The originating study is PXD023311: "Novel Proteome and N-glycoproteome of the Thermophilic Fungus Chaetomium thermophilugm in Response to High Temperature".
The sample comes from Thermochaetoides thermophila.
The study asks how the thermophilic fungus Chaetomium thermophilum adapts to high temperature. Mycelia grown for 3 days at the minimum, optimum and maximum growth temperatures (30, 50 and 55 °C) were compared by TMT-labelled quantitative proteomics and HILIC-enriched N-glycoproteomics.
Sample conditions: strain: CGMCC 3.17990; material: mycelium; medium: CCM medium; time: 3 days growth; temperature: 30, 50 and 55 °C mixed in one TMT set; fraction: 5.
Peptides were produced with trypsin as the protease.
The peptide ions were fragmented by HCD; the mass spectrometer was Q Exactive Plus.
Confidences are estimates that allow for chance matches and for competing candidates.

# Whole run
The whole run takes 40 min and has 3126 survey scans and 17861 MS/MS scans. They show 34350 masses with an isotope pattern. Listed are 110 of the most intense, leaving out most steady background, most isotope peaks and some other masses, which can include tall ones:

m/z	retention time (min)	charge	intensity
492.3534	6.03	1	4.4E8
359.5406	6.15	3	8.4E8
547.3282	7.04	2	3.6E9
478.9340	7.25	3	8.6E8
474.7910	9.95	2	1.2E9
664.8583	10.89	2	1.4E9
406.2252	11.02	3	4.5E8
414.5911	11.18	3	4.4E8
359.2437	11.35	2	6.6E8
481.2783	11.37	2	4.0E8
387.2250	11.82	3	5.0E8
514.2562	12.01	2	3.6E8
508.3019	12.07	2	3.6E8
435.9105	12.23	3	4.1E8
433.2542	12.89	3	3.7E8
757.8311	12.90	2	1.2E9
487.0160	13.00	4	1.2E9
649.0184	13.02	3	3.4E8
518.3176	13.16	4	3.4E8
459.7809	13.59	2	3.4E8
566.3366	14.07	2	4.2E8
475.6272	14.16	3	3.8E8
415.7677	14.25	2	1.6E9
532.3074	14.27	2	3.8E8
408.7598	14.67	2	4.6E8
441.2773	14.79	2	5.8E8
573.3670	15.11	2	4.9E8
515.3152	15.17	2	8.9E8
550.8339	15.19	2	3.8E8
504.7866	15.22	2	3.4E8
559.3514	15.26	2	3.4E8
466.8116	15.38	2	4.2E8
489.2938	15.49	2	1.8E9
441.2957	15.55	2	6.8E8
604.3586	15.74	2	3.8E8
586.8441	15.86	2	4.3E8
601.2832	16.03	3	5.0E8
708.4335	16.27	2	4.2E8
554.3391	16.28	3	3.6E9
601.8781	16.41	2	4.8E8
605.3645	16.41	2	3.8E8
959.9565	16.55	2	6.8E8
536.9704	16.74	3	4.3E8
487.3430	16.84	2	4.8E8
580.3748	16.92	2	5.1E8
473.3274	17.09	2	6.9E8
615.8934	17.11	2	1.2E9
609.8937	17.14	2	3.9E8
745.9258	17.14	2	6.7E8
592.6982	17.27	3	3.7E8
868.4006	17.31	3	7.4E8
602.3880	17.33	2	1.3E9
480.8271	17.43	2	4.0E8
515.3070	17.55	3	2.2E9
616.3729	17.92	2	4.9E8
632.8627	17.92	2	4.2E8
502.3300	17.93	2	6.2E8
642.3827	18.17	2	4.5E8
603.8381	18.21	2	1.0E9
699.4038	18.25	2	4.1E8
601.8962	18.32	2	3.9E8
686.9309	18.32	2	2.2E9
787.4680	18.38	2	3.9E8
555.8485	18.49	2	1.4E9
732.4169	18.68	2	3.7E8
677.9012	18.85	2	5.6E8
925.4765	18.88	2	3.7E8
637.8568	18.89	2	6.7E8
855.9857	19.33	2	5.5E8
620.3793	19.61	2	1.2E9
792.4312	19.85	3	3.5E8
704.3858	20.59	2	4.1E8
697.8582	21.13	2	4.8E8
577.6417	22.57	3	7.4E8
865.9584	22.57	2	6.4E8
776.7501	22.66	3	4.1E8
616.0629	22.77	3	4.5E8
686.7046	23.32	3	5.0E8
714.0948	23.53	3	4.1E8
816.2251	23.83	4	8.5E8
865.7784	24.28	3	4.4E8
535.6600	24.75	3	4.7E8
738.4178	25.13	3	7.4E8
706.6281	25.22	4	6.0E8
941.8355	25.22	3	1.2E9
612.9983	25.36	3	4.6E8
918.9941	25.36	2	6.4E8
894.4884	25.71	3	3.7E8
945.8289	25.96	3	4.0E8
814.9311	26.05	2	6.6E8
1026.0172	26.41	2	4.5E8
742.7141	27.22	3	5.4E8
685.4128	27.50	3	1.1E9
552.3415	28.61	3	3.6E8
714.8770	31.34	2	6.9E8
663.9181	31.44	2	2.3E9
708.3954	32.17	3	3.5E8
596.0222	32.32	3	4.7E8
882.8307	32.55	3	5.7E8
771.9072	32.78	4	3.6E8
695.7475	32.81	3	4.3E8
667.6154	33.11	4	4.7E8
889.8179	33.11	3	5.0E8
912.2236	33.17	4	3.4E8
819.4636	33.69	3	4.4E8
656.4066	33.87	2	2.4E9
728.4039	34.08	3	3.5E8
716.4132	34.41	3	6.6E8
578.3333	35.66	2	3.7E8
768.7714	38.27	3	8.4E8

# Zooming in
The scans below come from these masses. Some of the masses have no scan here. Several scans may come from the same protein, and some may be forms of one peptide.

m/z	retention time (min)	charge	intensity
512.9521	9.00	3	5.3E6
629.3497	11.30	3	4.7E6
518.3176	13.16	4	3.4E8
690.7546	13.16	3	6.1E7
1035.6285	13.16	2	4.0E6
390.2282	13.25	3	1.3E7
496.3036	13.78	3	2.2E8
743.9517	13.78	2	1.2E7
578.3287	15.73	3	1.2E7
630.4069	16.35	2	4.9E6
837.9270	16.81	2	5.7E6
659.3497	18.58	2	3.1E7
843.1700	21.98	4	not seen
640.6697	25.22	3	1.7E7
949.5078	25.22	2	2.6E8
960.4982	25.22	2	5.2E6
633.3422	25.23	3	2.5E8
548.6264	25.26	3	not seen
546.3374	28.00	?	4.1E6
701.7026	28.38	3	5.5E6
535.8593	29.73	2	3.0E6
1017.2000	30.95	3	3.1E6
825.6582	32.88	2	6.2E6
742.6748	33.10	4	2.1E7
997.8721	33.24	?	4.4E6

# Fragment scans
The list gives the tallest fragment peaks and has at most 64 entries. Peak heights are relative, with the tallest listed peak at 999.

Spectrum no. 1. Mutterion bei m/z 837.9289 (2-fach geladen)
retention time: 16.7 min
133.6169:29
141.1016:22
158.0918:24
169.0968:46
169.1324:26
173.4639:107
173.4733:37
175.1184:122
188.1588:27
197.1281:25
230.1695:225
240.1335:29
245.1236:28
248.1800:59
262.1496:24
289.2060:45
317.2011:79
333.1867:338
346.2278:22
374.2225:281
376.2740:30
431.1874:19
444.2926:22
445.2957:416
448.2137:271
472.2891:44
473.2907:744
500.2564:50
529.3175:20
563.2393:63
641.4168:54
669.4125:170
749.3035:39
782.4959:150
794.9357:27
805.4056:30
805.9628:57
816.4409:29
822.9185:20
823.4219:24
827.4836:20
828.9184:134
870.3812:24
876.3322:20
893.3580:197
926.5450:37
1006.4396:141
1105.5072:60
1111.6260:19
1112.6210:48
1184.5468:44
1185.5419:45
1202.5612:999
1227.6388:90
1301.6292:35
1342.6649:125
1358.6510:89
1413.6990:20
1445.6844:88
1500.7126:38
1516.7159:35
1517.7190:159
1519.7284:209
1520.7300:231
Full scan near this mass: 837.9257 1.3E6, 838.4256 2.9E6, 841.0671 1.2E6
Assignments:
175.12 y1 +R
262.15 y2 +S
333.19 y3 +A
448.21 y4 +D
563.24 y5 +D
749.30 y7 +GE
893.36 y9 +GS
1006.44 y10 +L
1105.51 y11 +V
1202.56 y12 +P
1301.63 y13 +V
1358.65 y14 +G
317.20 b1 +(+229.16)-S
374.22 b2 +G
473.29 b3 +V
669.41 b5 +PV
782.50 b6 +L
926.55 b8 +GS
1112.62 b10 +GE
1227.64 b11 +D
1342.66 b12 +D
1413.70 b13 +A
158.09 y1-NH3
245.12 y2-NH3
431.19 y4-NH3
876.33 y9-NH3
1184.55 y12-H2O
1185.54 y12-NH3
289.21 a1
346.23 a2
445.30 a3
641.42 a5
828.92 precursor-H2O(2+)
169.13 int. VP-CO
197.13 int. VP
230.17 cleaved tag
Candidates:
- (+229.16)-SGVPVLGSGEDDASR: 0.99
Protein: PSP proline-rich domain-containing protein (CTHT_0006280, G0RYD3, Chaetomium thermophilum)

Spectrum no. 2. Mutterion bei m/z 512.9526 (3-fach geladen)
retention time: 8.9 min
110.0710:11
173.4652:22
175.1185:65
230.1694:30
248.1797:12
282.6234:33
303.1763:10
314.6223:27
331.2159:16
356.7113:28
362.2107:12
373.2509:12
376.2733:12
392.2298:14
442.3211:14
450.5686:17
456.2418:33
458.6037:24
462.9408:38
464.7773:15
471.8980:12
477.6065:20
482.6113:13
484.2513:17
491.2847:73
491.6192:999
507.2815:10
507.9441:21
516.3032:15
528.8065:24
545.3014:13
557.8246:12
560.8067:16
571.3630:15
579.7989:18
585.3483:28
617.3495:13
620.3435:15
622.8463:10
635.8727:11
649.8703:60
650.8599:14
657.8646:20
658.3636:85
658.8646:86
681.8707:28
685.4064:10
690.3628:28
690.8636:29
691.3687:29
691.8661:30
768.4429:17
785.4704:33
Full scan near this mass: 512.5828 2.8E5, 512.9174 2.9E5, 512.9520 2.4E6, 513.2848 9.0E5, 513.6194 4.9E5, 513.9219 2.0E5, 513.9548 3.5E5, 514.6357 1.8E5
Assignments:
175.12 y1 +R
545.30 y4 +QLE
516.30 y6(2+) +K(+229.16)E
560.81 b5(2+)
617.35 b6(2+) +L
681.87 b7(2+) +E
331.22 a1
491.62 precursor-CH4SO(3+)
507.28 precursor-NH3(3+)
230.17 cleaved tag
Candidates:
- (+229.16)-EM(+15.99)K(+229.16)EQLER: 0.70
Protein: Septin-like protein (CTHT_0032480, G0S572, Chaetomium thermophilum), if the peptide is right

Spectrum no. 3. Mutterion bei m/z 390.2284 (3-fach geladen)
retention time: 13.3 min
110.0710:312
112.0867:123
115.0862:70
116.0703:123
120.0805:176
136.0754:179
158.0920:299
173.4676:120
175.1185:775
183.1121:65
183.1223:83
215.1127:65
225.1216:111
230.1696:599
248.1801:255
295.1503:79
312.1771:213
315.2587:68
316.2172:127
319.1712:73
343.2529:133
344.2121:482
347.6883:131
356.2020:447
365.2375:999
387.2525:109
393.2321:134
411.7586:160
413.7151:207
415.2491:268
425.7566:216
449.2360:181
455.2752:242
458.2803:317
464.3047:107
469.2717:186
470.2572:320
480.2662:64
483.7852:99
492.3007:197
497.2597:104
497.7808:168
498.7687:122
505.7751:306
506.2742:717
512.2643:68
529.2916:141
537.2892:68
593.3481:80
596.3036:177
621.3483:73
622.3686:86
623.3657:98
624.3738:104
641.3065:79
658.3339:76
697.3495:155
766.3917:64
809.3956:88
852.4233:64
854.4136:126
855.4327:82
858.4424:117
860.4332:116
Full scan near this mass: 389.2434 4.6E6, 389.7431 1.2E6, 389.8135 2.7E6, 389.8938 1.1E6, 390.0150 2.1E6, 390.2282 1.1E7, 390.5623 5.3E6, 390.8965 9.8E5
Assignments: none made
Candidates: unassigned

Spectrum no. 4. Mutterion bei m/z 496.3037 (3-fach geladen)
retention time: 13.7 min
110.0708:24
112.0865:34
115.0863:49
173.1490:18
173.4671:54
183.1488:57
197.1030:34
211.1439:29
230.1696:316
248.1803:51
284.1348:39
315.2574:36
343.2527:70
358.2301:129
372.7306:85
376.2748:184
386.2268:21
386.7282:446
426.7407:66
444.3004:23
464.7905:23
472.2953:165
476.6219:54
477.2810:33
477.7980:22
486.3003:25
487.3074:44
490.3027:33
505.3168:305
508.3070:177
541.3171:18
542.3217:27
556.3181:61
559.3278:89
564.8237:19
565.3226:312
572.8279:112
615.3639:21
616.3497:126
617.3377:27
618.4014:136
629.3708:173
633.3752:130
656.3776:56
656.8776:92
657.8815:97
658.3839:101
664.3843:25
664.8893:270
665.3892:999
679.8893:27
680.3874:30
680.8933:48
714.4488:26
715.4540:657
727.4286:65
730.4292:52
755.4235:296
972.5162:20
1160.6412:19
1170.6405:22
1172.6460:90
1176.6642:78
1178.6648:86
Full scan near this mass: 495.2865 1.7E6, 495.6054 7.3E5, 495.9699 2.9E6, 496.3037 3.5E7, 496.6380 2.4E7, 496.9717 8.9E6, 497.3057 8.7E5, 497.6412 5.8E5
Assignments:
376.27 y1 +K(+229.16)
505.32 y2 +E
618.40 y3 +L
715.45 y4 +P
358.23 y4(2+)
464.79 y6(2+) +GR
508.31 y7(2+) +S
572.83 y8(2+) +E
343.25 b1 +(+229.16)-L
472.30 b2 +E
559.33 b3 +S
616.35 b4 +G
386.73 b5(2+) +R
556.32 b8(2+) +PLE
487.31 y2-H2O
541.32 b3-H2O
755.42 b5-NH3
426.74 b6-NH3(2+)
315.26 a1
444.30 a2
490.30 precursor-H2O(3+)
183.15 int. PL-CO
211.14 int. PL
112.09 immonium R-NH3
230.17 cleaved tag
Candidates:
- (+229.16)-LESGRPLEK(+229.16): 0.99
Protein: Septin-like protein (CTHT_0032480, G0S572, Chaetomium thermophilum)

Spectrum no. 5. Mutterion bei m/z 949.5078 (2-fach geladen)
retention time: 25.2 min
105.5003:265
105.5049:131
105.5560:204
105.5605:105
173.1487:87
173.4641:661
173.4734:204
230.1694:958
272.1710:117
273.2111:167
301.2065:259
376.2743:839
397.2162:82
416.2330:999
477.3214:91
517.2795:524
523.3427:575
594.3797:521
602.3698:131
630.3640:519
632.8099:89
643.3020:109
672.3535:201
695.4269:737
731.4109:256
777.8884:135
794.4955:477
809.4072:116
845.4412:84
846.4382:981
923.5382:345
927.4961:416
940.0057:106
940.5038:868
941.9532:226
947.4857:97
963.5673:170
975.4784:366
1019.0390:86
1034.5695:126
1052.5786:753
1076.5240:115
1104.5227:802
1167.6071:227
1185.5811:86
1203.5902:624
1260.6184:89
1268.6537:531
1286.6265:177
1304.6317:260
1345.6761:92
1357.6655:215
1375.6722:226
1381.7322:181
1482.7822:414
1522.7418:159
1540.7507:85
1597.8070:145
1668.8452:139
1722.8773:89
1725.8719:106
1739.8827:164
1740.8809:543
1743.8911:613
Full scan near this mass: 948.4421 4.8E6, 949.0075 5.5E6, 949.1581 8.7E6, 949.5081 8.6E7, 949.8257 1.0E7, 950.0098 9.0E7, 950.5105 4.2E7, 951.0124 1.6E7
Assignments:
376.27 y1 +K(+229.16)
523.34 y2 +F
594.38 y3 +A
695.43 y4 +T
794.50 y5 +V
923.54 y6 +E
1052.58 y7 +E
1167.61 y8 +D
1268.65 y9 +T
1381.73 y10 +L
1482.78 y11 +T
1597.81 y12 +D
301.21 b1 +(+229.16)-A
416.23 b2 +D
517.28 b3 +T
630.36 b4 +L
731.41 b5 +T
846.44 b6 +D
975.48 b7 +E
1104.52 b8 +E
1203.59 b9 +V
1304.63 b10 +T
1375.67 b11 +A
1522.74 b12 +F
1034.57 y7-H2O
1185.58 b9-H2O
1286.63 b10-H2O
1357.67 b11-H2O
273.21 a1
602.37 a4
947.49 a7
1076.52 a8
940.50 precursor-H2O(2+)
230.17 cleaved tag
Candidates:
- (+229.16)-ADTLTDEEVTAFK(+229.16): 0.99
Protein: Septin-like protein (CTHT_0032480, G0S572, Chaetomium thermophilum)

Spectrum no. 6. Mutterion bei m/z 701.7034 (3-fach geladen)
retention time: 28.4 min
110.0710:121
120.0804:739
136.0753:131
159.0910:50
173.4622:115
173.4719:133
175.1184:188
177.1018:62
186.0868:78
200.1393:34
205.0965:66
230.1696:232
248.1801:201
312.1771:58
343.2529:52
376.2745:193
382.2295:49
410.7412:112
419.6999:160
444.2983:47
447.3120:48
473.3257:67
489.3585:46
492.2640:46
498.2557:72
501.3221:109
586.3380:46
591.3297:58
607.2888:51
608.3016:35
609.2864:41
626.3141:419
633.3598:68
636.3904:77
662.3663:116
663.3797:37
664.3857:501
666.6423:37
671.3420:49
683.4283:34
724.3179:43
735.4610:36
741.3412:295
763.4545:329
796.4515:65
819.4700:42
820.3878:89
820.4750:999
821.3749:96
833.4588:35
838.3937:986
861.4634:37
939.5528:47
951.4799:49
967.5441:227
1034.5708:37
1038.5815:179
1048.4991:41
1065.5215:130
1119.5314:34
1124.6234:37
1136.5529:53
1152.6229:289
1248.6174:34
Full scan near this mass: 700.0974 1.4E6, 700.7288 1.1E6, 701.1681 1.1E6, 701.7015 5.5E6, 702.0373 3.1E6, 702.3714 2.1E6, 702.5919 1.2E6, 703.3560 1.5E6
Assignments:
175.12 y1 +R
312.18 y2 +H
498.26 y3 +W
626.31 y4 +Q
741.34 y5 +N(+0.98)
838.39 y6 +P
419.70 y6(2+)
951.48 y7 +L
1065.52 y8 +N
1136.55 y9 +A
343.25 b1 +(+229.16)-L
444.30 b2 +T
501.32 b3 +G
664.39 b4 +Y
763.45 b5 +V
820.48 b6 +G
967.54 b7 +F
1038.58 b8 +A
1152.62 b9 +N
608.30 y4-H2O
609.29 y4-NH3
724.32 y5-NH3
821.37 y6-NH3
1048.50 y8-NH3
1119.53 y9-NH3
473.33 a3
636.39 a4
735.46 a5
939.55 a7
1124.62 a9
177.10 int. GF-CO
186.09 int. AN
205.10 int. GF
110.07 immonium H
120.08 immonium F
136.08 immonium Y
159.09 immonium W
230.17 cleaved tag
Candidates:
- (+229.16)-LTGYVGFANLPN(+0.98)QWHR: 0.99
Protein: Septin-like protein (CTHT_0032480, G0S572, Chaetomium thermophilum)

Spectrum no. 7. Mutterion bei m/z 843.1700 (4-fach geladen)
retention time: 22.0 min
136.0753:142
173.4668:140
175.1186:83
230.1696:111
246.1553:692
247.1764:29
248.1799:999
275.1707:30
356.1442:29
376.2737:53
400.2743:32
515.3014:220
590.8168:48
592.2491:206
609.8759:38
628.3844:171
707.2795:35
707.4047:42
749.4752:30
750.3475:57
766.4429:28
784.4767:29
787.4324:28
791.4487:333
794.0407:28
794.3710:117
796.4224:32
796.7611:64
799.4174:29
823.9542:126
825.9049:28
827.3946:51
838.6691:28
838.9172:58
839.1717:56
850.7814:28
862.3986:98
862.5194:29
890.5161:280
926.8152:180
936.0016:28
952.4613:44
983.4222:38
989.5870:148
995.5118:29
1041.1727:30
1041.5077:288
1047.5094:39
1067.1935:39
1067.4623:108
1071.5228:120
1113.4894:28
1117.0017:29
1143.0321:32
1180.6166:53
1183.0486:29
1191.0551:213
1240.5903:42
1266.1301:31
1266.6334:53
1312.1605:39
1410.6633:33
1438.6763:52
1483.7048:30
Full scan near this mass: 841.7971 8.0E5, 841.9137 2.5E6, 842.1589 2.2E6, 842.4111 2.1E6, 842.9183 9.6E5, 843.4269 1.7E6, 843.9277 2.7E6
Assignments: none made
Candidates: unknown

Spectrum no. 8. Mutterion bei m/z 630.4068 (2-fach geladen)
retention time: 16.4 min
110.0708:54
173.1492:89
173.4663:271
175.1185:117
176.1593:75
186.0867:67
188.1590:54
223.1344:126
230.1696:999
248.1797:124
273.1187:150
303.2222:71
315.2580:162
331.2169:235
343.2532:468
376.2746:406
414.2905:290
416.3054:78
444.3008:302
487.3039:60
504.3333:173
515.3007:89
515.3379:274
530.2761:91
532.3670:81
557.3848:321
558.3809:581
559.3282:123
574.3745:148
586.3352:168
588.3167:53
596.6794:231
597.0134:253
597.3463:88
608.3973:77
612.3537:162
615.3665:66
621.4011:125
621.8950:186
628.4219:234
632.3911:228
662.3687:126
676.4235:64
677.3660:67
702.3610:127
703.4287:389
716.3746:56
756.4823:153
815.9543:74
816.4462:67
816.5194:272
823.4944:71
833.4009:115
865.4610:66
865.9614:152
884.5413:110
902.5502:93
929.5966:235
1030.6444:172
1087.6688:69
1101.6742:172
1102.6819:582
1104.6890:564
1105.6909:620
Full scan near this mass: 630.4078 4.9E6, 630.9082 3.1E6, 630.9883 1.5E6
Assignments:
376.27 y1 +K(+229.16)
504.33 y2 +Q
632.39 y3 +Q
703.43 y4 +A
816.52 y5 +L
929.60 y6 +L
331.22 b1 +(+229.16)-T
444.30 b2 +L
557.38 b3 +L
628.42 b4 +A
756.48 b5 +Q
884.54 b6 +Q
487.30 y2-NH3
615.37 y3-NH3
303.22 a1
416.31 a2
621.40 precursor-H2O(2+)
621.90 precursor-NH3(2+)
230.17 cleaved tag
Candidates:
- (+229.16)-TLLAQQK(+229.16): 0.99
Protein: E3 ubiquitin protein ligase (CTHT_0025710, G0S619, Chaetomium thermophilum)

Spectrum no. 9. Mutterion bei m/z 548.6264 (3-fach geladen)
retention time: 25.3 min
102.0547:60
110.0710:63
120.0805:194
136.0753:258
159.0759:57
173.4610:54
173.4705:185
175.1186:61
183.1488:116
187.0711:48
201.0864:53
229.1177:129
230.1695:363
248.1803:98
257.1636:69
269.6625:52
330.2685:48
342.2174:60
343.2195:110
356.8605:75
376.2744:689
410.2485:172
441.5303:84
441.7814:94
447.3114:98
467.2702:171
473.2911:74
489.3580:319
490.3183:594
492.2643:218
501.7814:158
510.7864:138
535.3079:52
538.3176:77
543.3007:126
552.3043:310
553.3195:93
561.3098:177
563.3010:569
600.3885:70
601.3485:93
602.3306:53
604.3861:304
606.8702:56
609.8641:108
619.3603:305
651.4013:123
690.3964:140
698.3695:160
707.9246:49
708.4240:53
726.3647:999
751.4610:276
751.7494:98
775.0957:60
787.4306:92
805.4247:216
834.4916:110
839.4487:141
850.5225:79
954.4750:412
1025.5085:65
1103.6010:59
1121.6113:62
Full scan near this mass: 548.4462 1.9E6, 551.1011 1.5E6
Assignments:
376.27 y1 +K(+229.16)
490.32 y2 +N
619.36 y3 +E
690.40 y4 +A
805.42 y5 +D
492.26 b2 +(+229.16)-FD
563.30 b3 +A
726.36 b4 +Y
839.45 b5 +L
954.48 b6 +D
1025.51 b7 +A
473.29 y2-NH3
601.35 y3-H2O
602.33 y3-NH3
535.31 a3
698.37 a4
159.08 int. DA-CO
187.07 int. DA
201.09 int. AE
229.12 int. LD
102.05 immonium E
120.08 immonium F
136.08 immonium Y
230.17 cleaved tag
Candidates:
- (+229.16)-FDAYLDAENK(+229.16): 0.99
Protein: Septin-like protein (CTHT_0032480, G0S572, Chaetomium thermophilum)

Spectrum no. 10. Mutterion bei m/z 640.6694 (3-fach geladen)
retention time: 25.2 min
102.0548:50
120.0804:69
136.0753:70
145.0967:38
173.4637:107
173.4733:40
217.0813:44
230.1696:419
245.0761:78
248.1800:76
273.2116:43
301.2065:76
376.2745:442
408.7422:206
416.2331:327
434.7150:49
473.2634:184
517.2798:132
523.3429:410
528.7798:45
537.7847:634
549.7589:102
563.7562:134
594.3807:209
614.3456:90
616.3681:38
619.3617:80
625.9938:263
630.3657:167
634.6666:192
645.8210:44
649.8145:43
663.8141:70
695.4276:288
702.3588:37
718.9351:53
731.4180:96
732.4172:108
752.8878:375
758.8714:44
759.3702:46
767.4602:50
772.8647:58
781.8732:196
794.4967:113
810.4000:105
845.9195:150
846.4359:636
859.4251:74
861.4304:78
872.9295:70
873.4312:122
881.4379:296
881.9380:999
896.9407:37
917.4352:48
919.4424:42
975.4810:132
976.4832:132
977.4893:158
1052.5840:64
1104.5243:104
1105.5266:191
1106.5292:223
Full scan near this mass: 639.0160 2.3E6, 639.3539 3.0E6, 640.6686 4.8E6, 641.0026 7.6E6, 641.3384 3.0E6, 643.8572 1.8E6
Against scan 5, this peptide measures about 21.99 Da heavier. The peaks in common include that scan's b5, b6, b7, y1, y2, y3, y4 and y5.
Assignments:
376.27 y1 +K(+229.16)
523.34 y2 +F
594.38 y3 +A
695.43 y4 +T
794.50 y5 +V
473.26 y6(2+) +E(+21.98)
537.78 y7(2+) +E
645.82 y9(2+) +TD
702.36 y10(2+) +L
752.89 y11(2+) +T
810.40 y12(2+) +D
301.21 b1 +(+229.16)-A
416.23 b2 +D
517.28 b3 +T
630.37 b4 +L
731.42 b5 +T
846.44 b6 +D
975.48 b7 +E
528.78 y7-H2O(2+)
273.21 a1
634.67 precursor-H2O(3+)
217.08 int. DT
245.08 int. DE
102.05 immonium E
120.08 immonium F
230.17 cleaved tag
976.48 b7 isotope
977.49 b7 2nd isotope
Candidates:
- (+229.16)-ADTLTDEEVTAFK(+229.16), carrying a sodium ion in place of a proton (+21.982 Da) at an undetermined site: 0.90
Protein: Septin-like protein (CTHT_0032480, G0S572, Chaetomium thermophilum)

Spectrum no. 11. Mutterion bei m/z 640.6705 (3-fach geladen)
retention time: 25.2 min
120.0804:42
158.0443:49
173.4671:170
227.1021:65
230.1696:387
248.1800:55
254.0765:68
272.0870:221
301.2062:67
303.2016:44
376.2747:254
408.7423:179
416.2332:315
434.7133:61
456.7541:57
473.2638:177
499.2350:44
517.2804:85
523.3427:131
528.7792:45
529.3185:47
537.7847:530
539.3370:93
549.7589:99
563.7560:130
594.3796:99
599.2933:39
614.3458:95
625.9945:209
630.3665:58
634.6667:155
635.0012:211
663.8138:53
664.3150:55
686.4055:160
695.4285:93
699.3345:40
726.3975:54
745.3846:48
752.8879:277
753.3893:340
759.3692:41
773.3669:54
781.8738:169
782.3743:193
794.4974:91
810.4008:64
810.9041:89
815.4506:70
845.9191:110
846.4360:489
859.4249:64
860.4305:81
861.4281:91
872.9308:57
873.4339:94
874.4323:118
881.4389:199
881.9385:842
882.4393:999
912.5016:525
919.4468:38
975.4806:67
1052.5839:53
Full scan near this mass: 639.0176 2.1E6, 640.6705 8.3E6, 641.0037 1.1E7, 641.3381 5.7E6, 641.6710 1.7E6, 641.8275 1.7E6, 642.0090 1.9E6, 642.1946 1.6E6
Assignments: none made
Candidates: not identified

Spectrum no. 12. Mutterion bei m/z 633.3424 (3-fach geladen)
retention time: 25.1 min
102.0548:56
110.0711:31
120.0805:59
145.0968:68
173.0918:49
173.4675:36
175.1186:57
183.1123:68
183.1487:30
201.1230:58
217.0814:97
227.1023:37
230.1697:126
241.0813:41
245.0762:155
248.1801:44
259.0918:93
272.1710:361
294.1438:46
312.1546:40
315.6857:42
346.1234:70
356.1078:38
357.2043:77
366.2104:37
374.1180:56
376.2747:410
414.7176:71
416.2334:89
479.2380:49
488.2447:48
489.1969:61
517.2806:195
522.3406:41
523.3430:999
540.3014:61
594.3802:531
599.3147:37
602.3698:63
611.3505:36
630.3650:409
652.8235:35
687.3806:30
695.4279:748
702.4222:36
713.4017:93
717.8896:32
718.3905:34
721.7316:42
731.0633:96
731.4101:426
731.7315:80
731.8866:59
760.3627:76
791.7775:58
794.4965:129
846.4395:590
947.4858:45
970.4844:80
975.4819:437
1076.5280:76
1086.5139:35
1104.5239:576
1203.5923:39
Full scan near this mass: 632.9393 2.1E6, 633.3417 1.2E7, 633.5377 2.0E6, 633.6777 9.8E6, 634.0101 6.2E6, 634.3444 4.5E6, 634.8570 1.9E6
The same neutral mass as scan 5, at another charge and at about the same time. Shared peaks include that scan's b7, b8, b9, y1, y2, y3, y4 and y5.
Assignments:
376.27 y1 +K(+229.16)
523.34 y2 +F
594.38 y3 +A
695.43 y4 +T
794.50 y5 +V
416.23 b2 +(+229.16)-AD
517.28 b3 +T
630.37 b4 +L
731.41 b5 +T
846.44 b6 +D
975.48 b7 +E
1104.52 b8 +E
1203.59 b9 +V
713.40 b5-H2O
1086.51 b8-H2O
602.37 a4
947.49 a7
1076.53 a8
145.10 int. TA-CO
173.09 int. TA
183.11 int. VT-H2O
201.12 int. VT
217.08 int. DT
241.08 int. EE-H2O
245.08 int. DE
259.09 int. EE
346.12 int. TDE
356.11 int. DEE-H2O
374.12 int. DEE
102.05 immonium E
120.08 immonium F
230.17 cleaved tag
Candidates:
- (+229.16)-ADTLTDEEVTAFK(+229.16): 0.99
Protein: Septin-like protein (CTHT_0032480, G0S572, Chaetomium thermophilum)

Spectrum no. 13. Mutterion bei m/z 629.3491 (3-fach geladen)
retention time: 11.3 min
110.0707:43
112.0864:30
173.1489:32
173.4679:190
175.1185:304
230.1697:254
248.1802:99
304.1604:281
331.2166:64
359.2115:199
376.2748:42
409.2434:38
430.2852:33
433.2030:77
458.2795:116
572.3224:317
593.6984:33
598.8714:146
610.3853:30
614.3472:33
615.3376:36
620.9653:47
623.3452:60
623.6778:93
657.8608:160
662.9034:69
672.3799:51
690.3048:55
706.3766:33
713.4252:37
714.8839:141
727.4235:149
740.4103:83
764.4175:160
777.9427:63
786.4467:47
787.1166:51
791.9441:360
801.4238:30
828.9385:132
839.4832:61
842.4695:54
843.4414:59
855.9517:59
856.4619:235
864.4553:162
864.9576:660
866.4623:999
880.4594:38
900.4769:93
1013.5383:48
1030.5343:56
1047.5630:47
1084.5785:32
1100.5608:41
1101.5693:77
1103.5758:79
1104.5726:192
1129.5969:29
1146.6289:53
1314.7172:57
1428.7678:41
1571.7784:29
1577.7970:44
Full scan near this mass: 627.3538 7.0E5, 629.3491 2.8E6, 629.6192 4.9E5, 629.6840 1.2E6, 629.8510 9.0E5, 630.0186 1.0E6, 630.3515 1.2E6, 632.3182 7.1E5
Assignments:
175.12 y1 +R
304.16 y2 +E
433.20 y3 +E
690.30 y5 +QE
1047.56 y6 +K(+229.16)
1146.63 y7 +V
1314.72 y9 +PA
657.86 y9(2+)
1428.77 y10 +N
714.88 y10(2+)
764.42 y11(2+) +V
359.21 b1 +(+229.16)-E
458.28 b2 +V
572.32 b3 +N
740.41 b5 +PA
839.48 b6 +V
598.87 b7(2+) +K(+229.16)
662.90 b8(2+) +Q
727.42 b9(2+) +E
791.94 b10(2+) +E
856.46 b11(2+) +E
1030.53 y6-NH3
1129.60 y7-NH3
706.38 y10-NH3(2+)
331.22 a1
430.29 a2
623.35 precursor-H2O(3+)
623.68 precursor-NH3(3+)
112.09 immonium R-NH3
230.17 cleaved tag
Candidates:
- (+229.16)-EVNPAVK(+229.16)QEEER: 0.99
Protein: Septin-like protein (CTHT_0032480, G0S572, Chaetomium thermophilum)

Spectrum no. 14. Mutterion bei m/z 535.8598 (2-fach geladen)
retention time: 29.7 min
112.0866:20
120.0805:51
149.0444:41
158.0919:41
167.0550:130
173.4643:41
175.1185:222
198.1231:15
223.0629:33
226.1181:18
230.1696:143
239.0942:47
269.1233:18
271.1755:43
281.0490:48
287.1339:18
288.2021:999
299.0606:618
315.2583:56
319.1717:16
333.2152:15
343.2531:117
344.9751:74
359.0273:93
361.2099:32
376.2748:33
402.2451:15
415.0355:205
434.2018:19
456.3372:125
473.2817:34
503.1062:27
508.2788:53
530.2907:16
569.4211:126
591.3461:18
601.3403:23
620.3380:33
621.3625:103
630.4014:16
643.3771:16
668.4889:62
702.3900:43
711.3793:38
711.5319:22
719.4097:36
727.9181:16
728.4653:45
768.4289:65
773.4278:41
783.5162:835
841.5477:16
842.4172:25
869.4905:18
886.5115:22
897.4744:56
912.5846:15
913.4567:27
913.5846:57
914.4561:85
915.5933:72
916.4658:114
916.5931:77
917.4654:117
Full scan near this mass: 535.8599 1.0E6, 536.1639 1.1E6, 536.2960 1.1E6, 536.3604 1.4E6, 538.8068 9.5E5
Assignments:
175.12 y1 +R
288.20 y2 +L
728.47 y6
343.25 b1 +(+229.16)-L
456.34 b2 +L
569.42 b3 +L
668.49 b4 +V
783.52 b5 +D
158.09 y1-NH3
271.18 y2-NH3
315.26 a1
112.09 immonium R-NH3
230.17 cleaved tag
Candidates:
- (+229.16)-LLLVDLR: 0.75
- (+229.16)-ILLVDIR: 0.10
- (+229.16)-ILLVDLR: 0.10
Mass alone cannot separate the I and L versions.
Protein: DUF1941 family protein (CTHT_0070050, G0SHH6, Chaetomium thermophilum)

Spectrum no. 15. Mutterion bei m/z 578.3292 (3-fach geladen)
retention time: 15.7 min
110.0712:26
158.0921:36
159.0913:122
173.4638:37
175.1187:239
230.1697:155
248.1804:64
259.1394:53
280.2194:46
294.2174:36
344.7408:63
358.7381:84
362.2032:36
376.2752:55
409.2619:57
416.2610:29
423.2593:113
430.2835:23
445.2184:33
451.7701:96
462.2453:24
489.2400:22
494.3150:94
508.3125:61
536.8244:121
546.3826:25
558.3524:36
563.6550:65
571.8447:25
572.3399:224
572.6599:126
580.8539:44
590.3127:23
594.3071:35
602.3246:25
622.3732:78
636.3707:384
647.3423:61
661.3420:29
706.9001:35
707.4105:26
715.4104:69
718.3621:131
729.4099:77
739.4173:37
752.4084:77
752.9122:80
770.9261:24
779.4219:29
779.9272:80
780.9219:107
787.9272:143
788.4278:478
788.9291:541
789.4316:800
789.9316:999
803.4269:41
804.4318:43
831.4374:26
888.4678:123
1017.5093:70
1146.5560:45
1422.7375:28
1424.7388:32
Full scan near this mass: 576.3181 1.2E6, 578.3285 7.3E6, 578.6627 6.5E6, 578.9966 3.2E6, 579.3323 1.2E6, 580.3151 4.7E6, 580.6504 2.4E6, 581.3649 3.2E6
Assignments:
175.12 y1 +R
462.25 y3 +WT
661.34 y5 +AQ
718.36 y6 +G
888.47 y8 +GI
1017.51 y9 +E
1146.56 y10 +E
294.22 b1(2+) +(+229.16)-K(+229.16)
358.74 b2(2+) +E
423.26 b3(2+) +E
451.77 b4(2+) +G
508.31 b5(2+) +I
536.82 b6(2+) +G
572.34 b7(2+) +A
636.37 b8(2+) +Q
729.41 b9(2+) +W
779.93 b10(2+) +T
158.09 y1-NH3
259.14 y2-NH3
445.22 y3-NH3
770.93 b10-H2O(2+)
159.09 immonium W
230.17 cleaved tag
Candidates:
- (+229.16)-K(+229.16)EEGIGAQWTR: 0.99
Protein: PSP proline-rich domain-containing protein (CTHT_0006280, G0RYD3, Chaetomium thermophilum)

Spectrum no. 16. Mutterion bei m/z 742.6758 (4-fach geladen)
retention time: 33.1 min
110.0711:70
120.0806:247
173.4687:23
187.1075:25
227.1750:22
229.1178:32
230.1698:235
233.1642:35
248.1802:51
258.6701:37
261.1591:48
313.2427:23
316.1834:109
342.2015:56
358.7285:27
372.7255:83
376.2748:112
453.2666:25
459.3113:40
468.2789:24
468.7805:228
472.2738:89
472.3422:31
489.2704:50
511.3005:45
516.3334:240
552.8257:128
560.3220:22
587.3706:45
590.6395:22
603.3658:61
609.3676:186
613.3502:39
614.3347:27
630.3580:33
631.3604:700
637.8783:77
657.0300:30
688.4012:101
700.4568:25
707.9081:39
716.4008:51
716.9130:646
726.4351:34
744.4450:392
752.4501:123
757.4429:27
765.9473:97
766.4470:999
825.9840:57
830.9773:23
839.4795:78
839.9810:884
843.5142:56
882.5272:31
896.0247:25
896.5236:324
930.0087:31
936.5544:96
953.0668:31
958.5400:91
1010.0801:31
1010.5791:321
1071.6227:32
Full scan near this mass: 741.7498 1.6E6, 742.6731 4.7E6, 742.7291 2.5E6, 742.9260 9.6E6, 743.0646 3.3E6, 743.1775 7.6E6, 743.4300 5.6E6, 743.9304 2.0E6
Assignments: none made
Candidates: unknown

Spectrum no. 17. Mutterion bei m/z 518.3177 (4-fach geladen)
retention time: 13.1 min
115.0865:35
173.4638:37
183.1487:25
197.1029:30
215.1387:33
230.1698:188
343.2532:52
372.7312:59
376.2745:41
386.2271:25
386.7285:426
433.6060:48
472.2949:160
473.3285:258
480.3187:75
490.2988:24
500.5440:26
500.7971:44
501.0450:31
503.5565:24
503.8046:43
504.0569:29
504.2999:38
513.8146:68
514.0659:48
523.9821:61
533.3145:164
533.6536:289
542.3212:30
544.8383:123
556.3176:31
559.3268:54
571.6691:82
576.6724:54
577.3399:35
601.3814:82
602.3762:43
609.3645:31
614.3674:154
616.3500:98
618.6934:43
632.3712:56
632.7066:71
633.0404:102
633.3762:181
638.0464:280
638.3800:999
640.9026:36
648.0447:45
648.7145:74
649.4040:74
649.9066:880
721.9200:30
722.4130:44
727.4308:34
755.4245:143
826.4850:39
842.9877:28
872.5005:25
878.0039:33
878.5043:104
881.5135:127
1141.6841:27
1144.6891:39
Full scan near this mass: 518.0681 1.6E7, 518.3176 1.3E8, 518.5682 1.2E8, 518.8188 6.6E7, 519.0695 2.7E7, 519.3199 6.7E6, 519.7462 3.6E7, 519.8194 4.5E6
Against scan 4, this peptide measures about 583.35 Da heavier. Recurring here: that scan's b1, b2, b3, b4, b5(2+), b8(2+) and y1. Shifted by that mass, divided by the ion's charge: that scan's y4(2+) to 649.91 (y7(2+) here).
Assignments:
376.27 y1 +K(+229.16)
473.33 y2 +P
602.38 y3 +E
480.32 y4(2+) +K(+229.16)
544.84 y5(2+) +E
601.38 y6(2+) +L
649.91 y7(2+) +P
433.61 y7(3+)
533.65 y10(3+) +SGR
576.67 y11(3+) +E
343.25 b1 +(+229.16)-L
472.29 b2 +E
559.33 b3 +S
616.35 b4 +G
386.73 b5(2+) +R
556.32 b8(2+) +PLE
490.30 b9(3+) +K(+229.16)
533.31 b10(3+) +E
640.90 y7-H2O(2+)
755.42 b5-NH3
513.81 precursor-H2O(4+)
514.07 precursor-NH3(4+)
826.49 int. PLEK(+229.16)E
230.17 cleaved tag
Candidates:
- (+229.16)-LESGRPLEK(+229.16)EPK(+229.16): 0.99
Protein: Septin-like protein (CTHT_0032480, G0S572, Chaetomium thermophilum)

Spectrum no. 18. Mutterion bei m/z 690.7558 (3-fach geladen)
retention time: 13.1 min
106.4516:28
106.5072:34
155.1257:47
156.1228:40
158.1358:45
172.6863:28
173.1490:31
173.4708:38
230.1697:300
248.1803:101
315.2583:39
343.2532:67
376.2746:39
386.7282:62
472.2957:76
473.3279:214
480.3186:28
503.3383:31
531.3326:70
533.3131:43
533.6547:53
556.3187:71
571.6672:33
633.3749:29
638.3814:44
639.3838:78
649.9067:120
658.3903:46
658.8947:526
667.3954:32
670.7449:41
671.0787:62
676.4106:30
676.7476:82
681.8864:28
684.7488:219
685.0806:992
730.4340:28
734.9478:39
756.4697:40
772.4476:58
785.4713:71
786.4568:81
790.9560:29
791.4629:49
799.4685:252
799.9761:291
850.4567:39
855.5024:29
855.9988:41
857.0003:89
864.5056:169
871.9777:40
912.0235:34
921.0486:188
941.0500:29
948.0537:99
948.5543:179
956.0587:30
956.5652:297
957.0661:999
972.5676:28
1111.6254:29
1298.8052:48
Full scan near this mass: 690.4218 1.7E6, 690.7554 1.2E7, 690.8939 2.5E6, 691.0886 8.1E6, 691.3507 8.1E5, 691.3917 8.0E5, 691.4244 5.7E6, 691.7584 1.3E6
Same neutral mass as scan 17, in a different charge state and at about the same time. Recurring here: that scan's b2, b5(2+), b8(2+), y1, y2, y4(2+), y7(2+) and y10(3+).
Assignments:
376.27 y1 +K(+229.16)
473.33 y2 +P
480.32 y4(2+) +K(+229.16)E
1298.81 y7 +PLE
649.91 y7(2+)
756.47 y9(2+) +GR
799.98 y10(2+) +S
533.65 y10(3+)
864.51 y11(2+) +E
343.25 b1 +(+229.16)-L
472.30 b2 +E
772.45 b5 +SGR
386.73 b5(2+)
1111.63 b8 +PLE
556.32 b8(2+)
734.95 b9(2+) +K(+229.16)
799.47 b10(2+) +E
791.46 y10-NH3(2+)
855.50 y11-H2O(2+)
856.00 y11-NH3(2+)
790.96 b10-NH3(2+)
315.26 a1
531.33 a3
684.75 precursor-H2O(3+)
685.08 precursor-NH3(3+)
230.17 cleaved tag
Candidates:
- (+229.16)-LESGRPLEK(+229.16)EPK(+229.16): 0.99
Protein: Septin-like protein (CTHT_0032480, G0S572, Chaetomium thermophilum)

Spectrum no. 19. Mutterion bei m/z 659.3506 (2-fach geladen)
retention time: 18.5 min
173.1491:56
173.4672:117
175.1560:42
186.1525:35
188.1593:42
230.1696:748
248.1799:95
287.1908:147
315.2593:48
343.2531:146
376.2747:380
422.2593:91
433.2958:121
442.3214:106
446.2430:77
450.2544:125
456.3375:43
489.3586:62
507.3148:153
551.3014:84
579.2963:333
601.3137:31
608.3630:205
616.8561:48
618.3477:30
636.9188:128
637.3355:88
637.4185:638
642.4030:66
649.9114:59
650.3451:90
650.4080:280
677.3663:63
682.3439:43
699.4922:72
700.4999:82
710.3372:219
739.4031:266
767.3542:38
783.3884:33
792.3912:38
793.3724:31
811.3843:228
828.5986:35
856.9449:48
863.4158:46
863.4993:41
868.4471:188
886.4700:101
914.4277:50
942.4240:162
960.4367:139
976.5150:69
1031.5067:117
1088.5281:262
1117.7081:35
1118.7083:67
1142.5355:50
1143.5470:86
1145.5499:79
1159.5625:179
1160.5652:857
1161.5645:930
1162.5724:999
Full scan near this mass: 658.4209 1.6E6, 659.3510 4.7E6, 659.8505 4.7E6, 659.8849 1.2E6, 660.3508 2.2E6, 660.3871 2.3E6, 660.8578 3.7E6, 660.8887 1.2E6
Assignments:
376.27 y1 +K(+229.16)
507.31 y2 +M
608.36 y3 +T
739.40 y4 +M
868.45 y5 +E
1031.51 y6 +Y
287.19 b1 +(+229.16)-G
450.25 b2 +Y
579.30 b3 +E
710.34 b4 +M
811.38 b5 +T
942.42 b6 +M
793.37 b5-H2O
422.26 a2
551.30 a3
682.34 a4
783.39 a5
914.43 a6
650.35 precursor-H2O(2+)
230.17 cleaved tag
Candidates:
- (+229.16)-GYEMTMK(+229.16): 0.99
Protein: Metalloprotease MEP1-like protein (CTHT_0064060, G0SEK4, Chaetomium thermophilum)

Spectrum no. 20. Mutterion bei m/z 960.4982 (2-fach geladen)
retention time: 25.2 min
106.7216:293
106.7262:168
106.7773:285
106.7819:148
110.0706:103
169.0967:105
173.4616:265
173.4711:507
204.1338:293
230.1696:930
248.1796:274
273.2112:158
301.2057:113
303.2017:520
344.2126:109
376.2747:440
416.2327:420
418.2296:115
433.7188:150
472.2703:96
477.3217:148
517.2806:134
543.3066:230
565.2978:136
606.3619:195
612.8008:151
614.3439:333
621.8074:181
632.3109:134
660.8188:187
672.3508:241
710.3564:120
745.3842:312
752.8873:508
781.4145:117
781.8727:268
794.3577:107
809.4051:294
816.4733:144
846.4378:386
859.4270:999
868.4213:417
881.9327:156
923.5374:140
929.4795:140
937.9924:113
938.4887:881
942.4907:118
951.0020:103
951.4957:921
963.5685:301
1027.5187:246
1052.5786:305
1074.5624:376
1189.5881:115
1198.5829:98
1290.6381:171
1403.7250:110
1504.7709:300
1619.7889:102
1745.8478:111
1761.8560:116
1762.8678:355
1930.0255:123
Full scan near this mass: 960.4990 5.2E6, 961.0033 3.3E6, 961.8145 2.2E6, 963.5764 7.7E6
Same neutral mass as scan 10, at another charge and at about the same time. A modification may sit on another residue here, which would move the fragments between the two sites. Shared peaks include scan 10's b1, b2, b3, b6, y1 and y11(2+).
Assignments:
376.27 y1 +K(+229.16)
923.54 y6
1074.56 y7 +E(+21.98)
1189.59 y8 +D
1290.64 y9 +T
1403.73 y10 +L
1504.77 y11 +T
752.89 y11(2+)
1619.79 y12 +D
301.21 b1 +(+229.16)-A
416.23 b2 +D
517.28 b3 +T
846.44 b6 +LTD
273.21 a1
951.50 precursor-H2O(2+)
230.17 cleaved tag
Candidates:
- (+229.16)-ADTLTDEEVTAFK(+229.16) and a sodium ion in place of a proton (+21.982 Da), position not fixed by the fragments: 0.90
Protein: Septin-like protein (CTHT_0032480, G0S572, Chaetomium thermophilum)

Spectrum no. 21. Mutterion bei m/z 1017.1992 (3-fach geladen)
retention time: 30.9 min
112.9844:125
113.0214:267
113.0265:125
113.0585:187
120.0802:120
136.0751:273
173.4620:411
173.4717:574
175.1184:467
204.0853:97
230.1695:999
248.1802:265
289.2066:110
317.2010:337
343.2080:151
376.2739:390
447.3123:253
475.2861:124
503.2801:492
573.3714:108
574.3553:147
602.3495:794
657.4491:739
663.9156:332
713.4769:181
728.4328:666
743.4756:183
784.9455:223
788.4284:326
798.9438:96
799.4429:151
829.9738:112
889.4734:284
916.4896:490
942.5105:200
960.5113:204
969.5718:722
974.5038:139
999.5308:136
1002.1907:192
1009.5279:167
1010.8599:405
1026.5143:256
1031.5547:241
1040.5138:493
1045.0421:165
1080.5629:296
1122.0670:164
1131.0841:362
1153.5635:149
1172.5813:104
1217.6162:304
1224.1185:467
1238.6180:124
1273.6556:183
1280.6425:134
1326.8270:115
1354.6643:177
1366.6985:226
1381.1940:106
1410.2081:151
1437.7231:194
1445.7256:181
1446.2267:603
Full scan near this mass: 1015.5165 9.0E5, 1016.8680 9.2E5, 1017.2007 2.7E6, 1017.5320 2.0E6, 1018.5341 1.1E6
Assignments: none made
Candidates: no confident match

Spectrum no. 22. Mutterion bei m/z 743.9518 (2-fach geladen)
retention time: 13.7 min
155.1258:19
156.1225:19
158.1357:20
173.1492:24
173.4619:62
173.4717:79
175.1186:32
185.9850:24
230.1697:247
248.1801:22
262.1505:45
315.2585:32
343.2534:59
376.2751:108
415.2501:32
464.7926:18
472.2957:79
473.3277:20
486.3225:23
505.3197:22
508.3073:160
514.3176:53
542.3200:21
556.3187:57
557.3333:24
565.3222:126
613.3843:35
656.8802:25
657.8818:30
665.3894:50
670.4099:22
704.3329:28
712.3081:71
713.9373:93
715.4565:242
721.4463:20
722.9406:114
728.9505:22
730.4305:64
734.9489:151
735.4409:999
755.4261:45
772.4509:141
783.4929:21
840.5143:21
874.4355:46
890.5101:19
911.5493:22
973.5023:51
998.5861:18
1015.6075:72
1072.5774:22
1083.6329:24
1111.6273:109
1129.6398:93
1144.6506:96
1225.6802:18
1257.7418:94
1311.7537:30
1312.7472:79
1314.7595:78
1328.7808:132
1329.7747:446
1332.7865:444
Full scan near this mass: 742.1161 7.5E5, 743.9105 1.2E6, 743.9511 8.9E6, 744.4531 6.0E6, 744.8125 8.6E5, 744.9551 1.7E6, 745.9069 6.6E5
The same neutral mass as scan 4, at another charge and at about the same time. Shared peaks include scan 4's b1, b2, b8(2+), y1, y2, y4, y6(2+) and y7(2+).
Assignments:
376.28 y1 +K(+229.16)
505.32 y2 +E
715.46 y4 +PL
464.79 y6(2+) +GR
1015.61 y7 +S
508.31 y7(2+)
1144.65 y8 +E
343.25 b1 +(+229.16)-L
472.30 b2 +E
772.45 b5 +SGR
1111.63 b8 +PLE
556.32 b8(2+)
911.55 y6-NH3
998.59 y7-NH3
755.43 b5-NH3
315.26 a1
1083.63 a8
734.95 precursor-H2O(2+)
735.44 precursor-NH3(2+)
230.17 cleaved tag
Candidates:
- (+229.16)-LESGRPLEK(+229.16): 0.99
Protein: Septin-like protein (CTHT_0032480, G0S572, Chaetomium thermophilum)

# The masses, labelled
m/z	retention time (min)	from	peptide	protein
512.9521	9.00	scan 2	(+229.16)-EM(+15.99)K(+229.16)EQLER (uncertain)	Septin-like protein (G0S572), if the peptide is right
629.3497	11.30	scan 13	(+229.16)-EVNPAVK(+229.16)QEEER	Septin-like protein (G0S572)
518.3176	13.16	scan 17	(+229.16)-LESGRPLEK(+229.16)EPK(+229.16)	Septin-like protein (G0S572)
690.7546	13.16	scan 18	(+229.16)-LESGRPLEK(+229.16)EPK(+229.16)	Septin-like protein (G0S572)
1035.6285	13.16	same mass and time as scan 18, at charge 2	(+229.16)-LESGRPLEK(+229.16)EPK(+229.16)	Septin-like protein (G0S572)
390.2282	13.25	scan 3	unassigned	-
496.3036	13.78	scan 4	(+229.16)-LESGRPLEK(+229.16)	Septin-like protein (G0S572)
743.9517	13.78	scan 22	(+229.16)-LESGRPLEK(+229.16)	Septin-like protein (G0S572)
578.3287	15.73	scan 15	(+229.16)-K(+229.16)EEGIGAQWTR	PSP proline-rich domain-containing protein (G0RYD3)
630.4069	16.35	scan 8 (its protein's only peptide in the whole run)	(+229.16)-TLLAQQK(+229.16)	E3 ubiquitin protein ligase (G0S619) (rests on one peptide)
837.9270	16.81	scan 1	(+229.16)-SGVPVLGSGEDDASR	PSP proline-rich domain-containing protein (G0RYD3)
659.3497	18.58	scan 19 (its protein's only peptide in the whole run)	(+229.16)-GYEMTMK(+229.16)	Metalloprotease MEP1-like protein (G0SEK4) (rests on one peptide)
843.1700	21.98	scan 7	unassigned	-
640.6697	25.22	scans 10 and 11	(+229.16)-ADTLTDEEVTAFK(+229.16) with a sodium ion in place of a proton (+21.982 Da); the site is not settled	Septin-like protein (G0S572)
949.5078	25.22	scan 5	(+229.16)-ADTLTDEEVTAFK(+229.16)	Septin-like protein (G0S572)
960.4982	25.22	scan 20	(+229.16)-ADTLTDEEVTAFK(+229.16) and a sodium ion in place of a proton (+21.982 Da), position not fixed by the fragments	Septin-like protein (G0S572)
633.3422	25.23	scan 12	(+229.16)-ADTLTDEEVTAFK(+229.16)	Septin-like protein (G0S572)
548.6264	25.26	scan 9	(+229.16)-FDAYLDAENK(+229.16)	Septin-like protein (G0S572)
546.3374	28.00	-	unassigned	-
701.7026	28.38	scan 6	(+229.16)-LTGYVGFANLPN(+0.98)QWHR	Septin-like protein (G0S572)
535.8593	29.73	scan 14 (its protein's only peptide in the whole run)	(+229.16)-LLLVDLR (I or L uncertain)	DUF1941 family protein (G0SHH6) (rests on one peptide)
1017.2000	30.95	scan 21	unassigned	-
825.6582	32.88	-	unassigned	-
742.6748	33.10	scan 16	unassigned	-
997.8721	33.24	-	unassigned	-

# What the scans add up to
- Scans 1 and 15: 2 peptides of PSP proline-rich domain-containing protein (CTHT_0006280, G0RYD3, Chaetomium thermophilum). These scans cover residues 500-514 and 551-561 of its 591 residues.
- Scans 4, 5, 6, 9, 10, 12, 13, 17, 18, 20 and 22: 6 peptides of Septin-like protein (CTHT_0032480, G0S572, Chaetomium thermophilum). These scans cover residues 184-199, 297-306, 355-367, 490-501 and 562-573 of its 580 residues. Scan 2 may belong here too.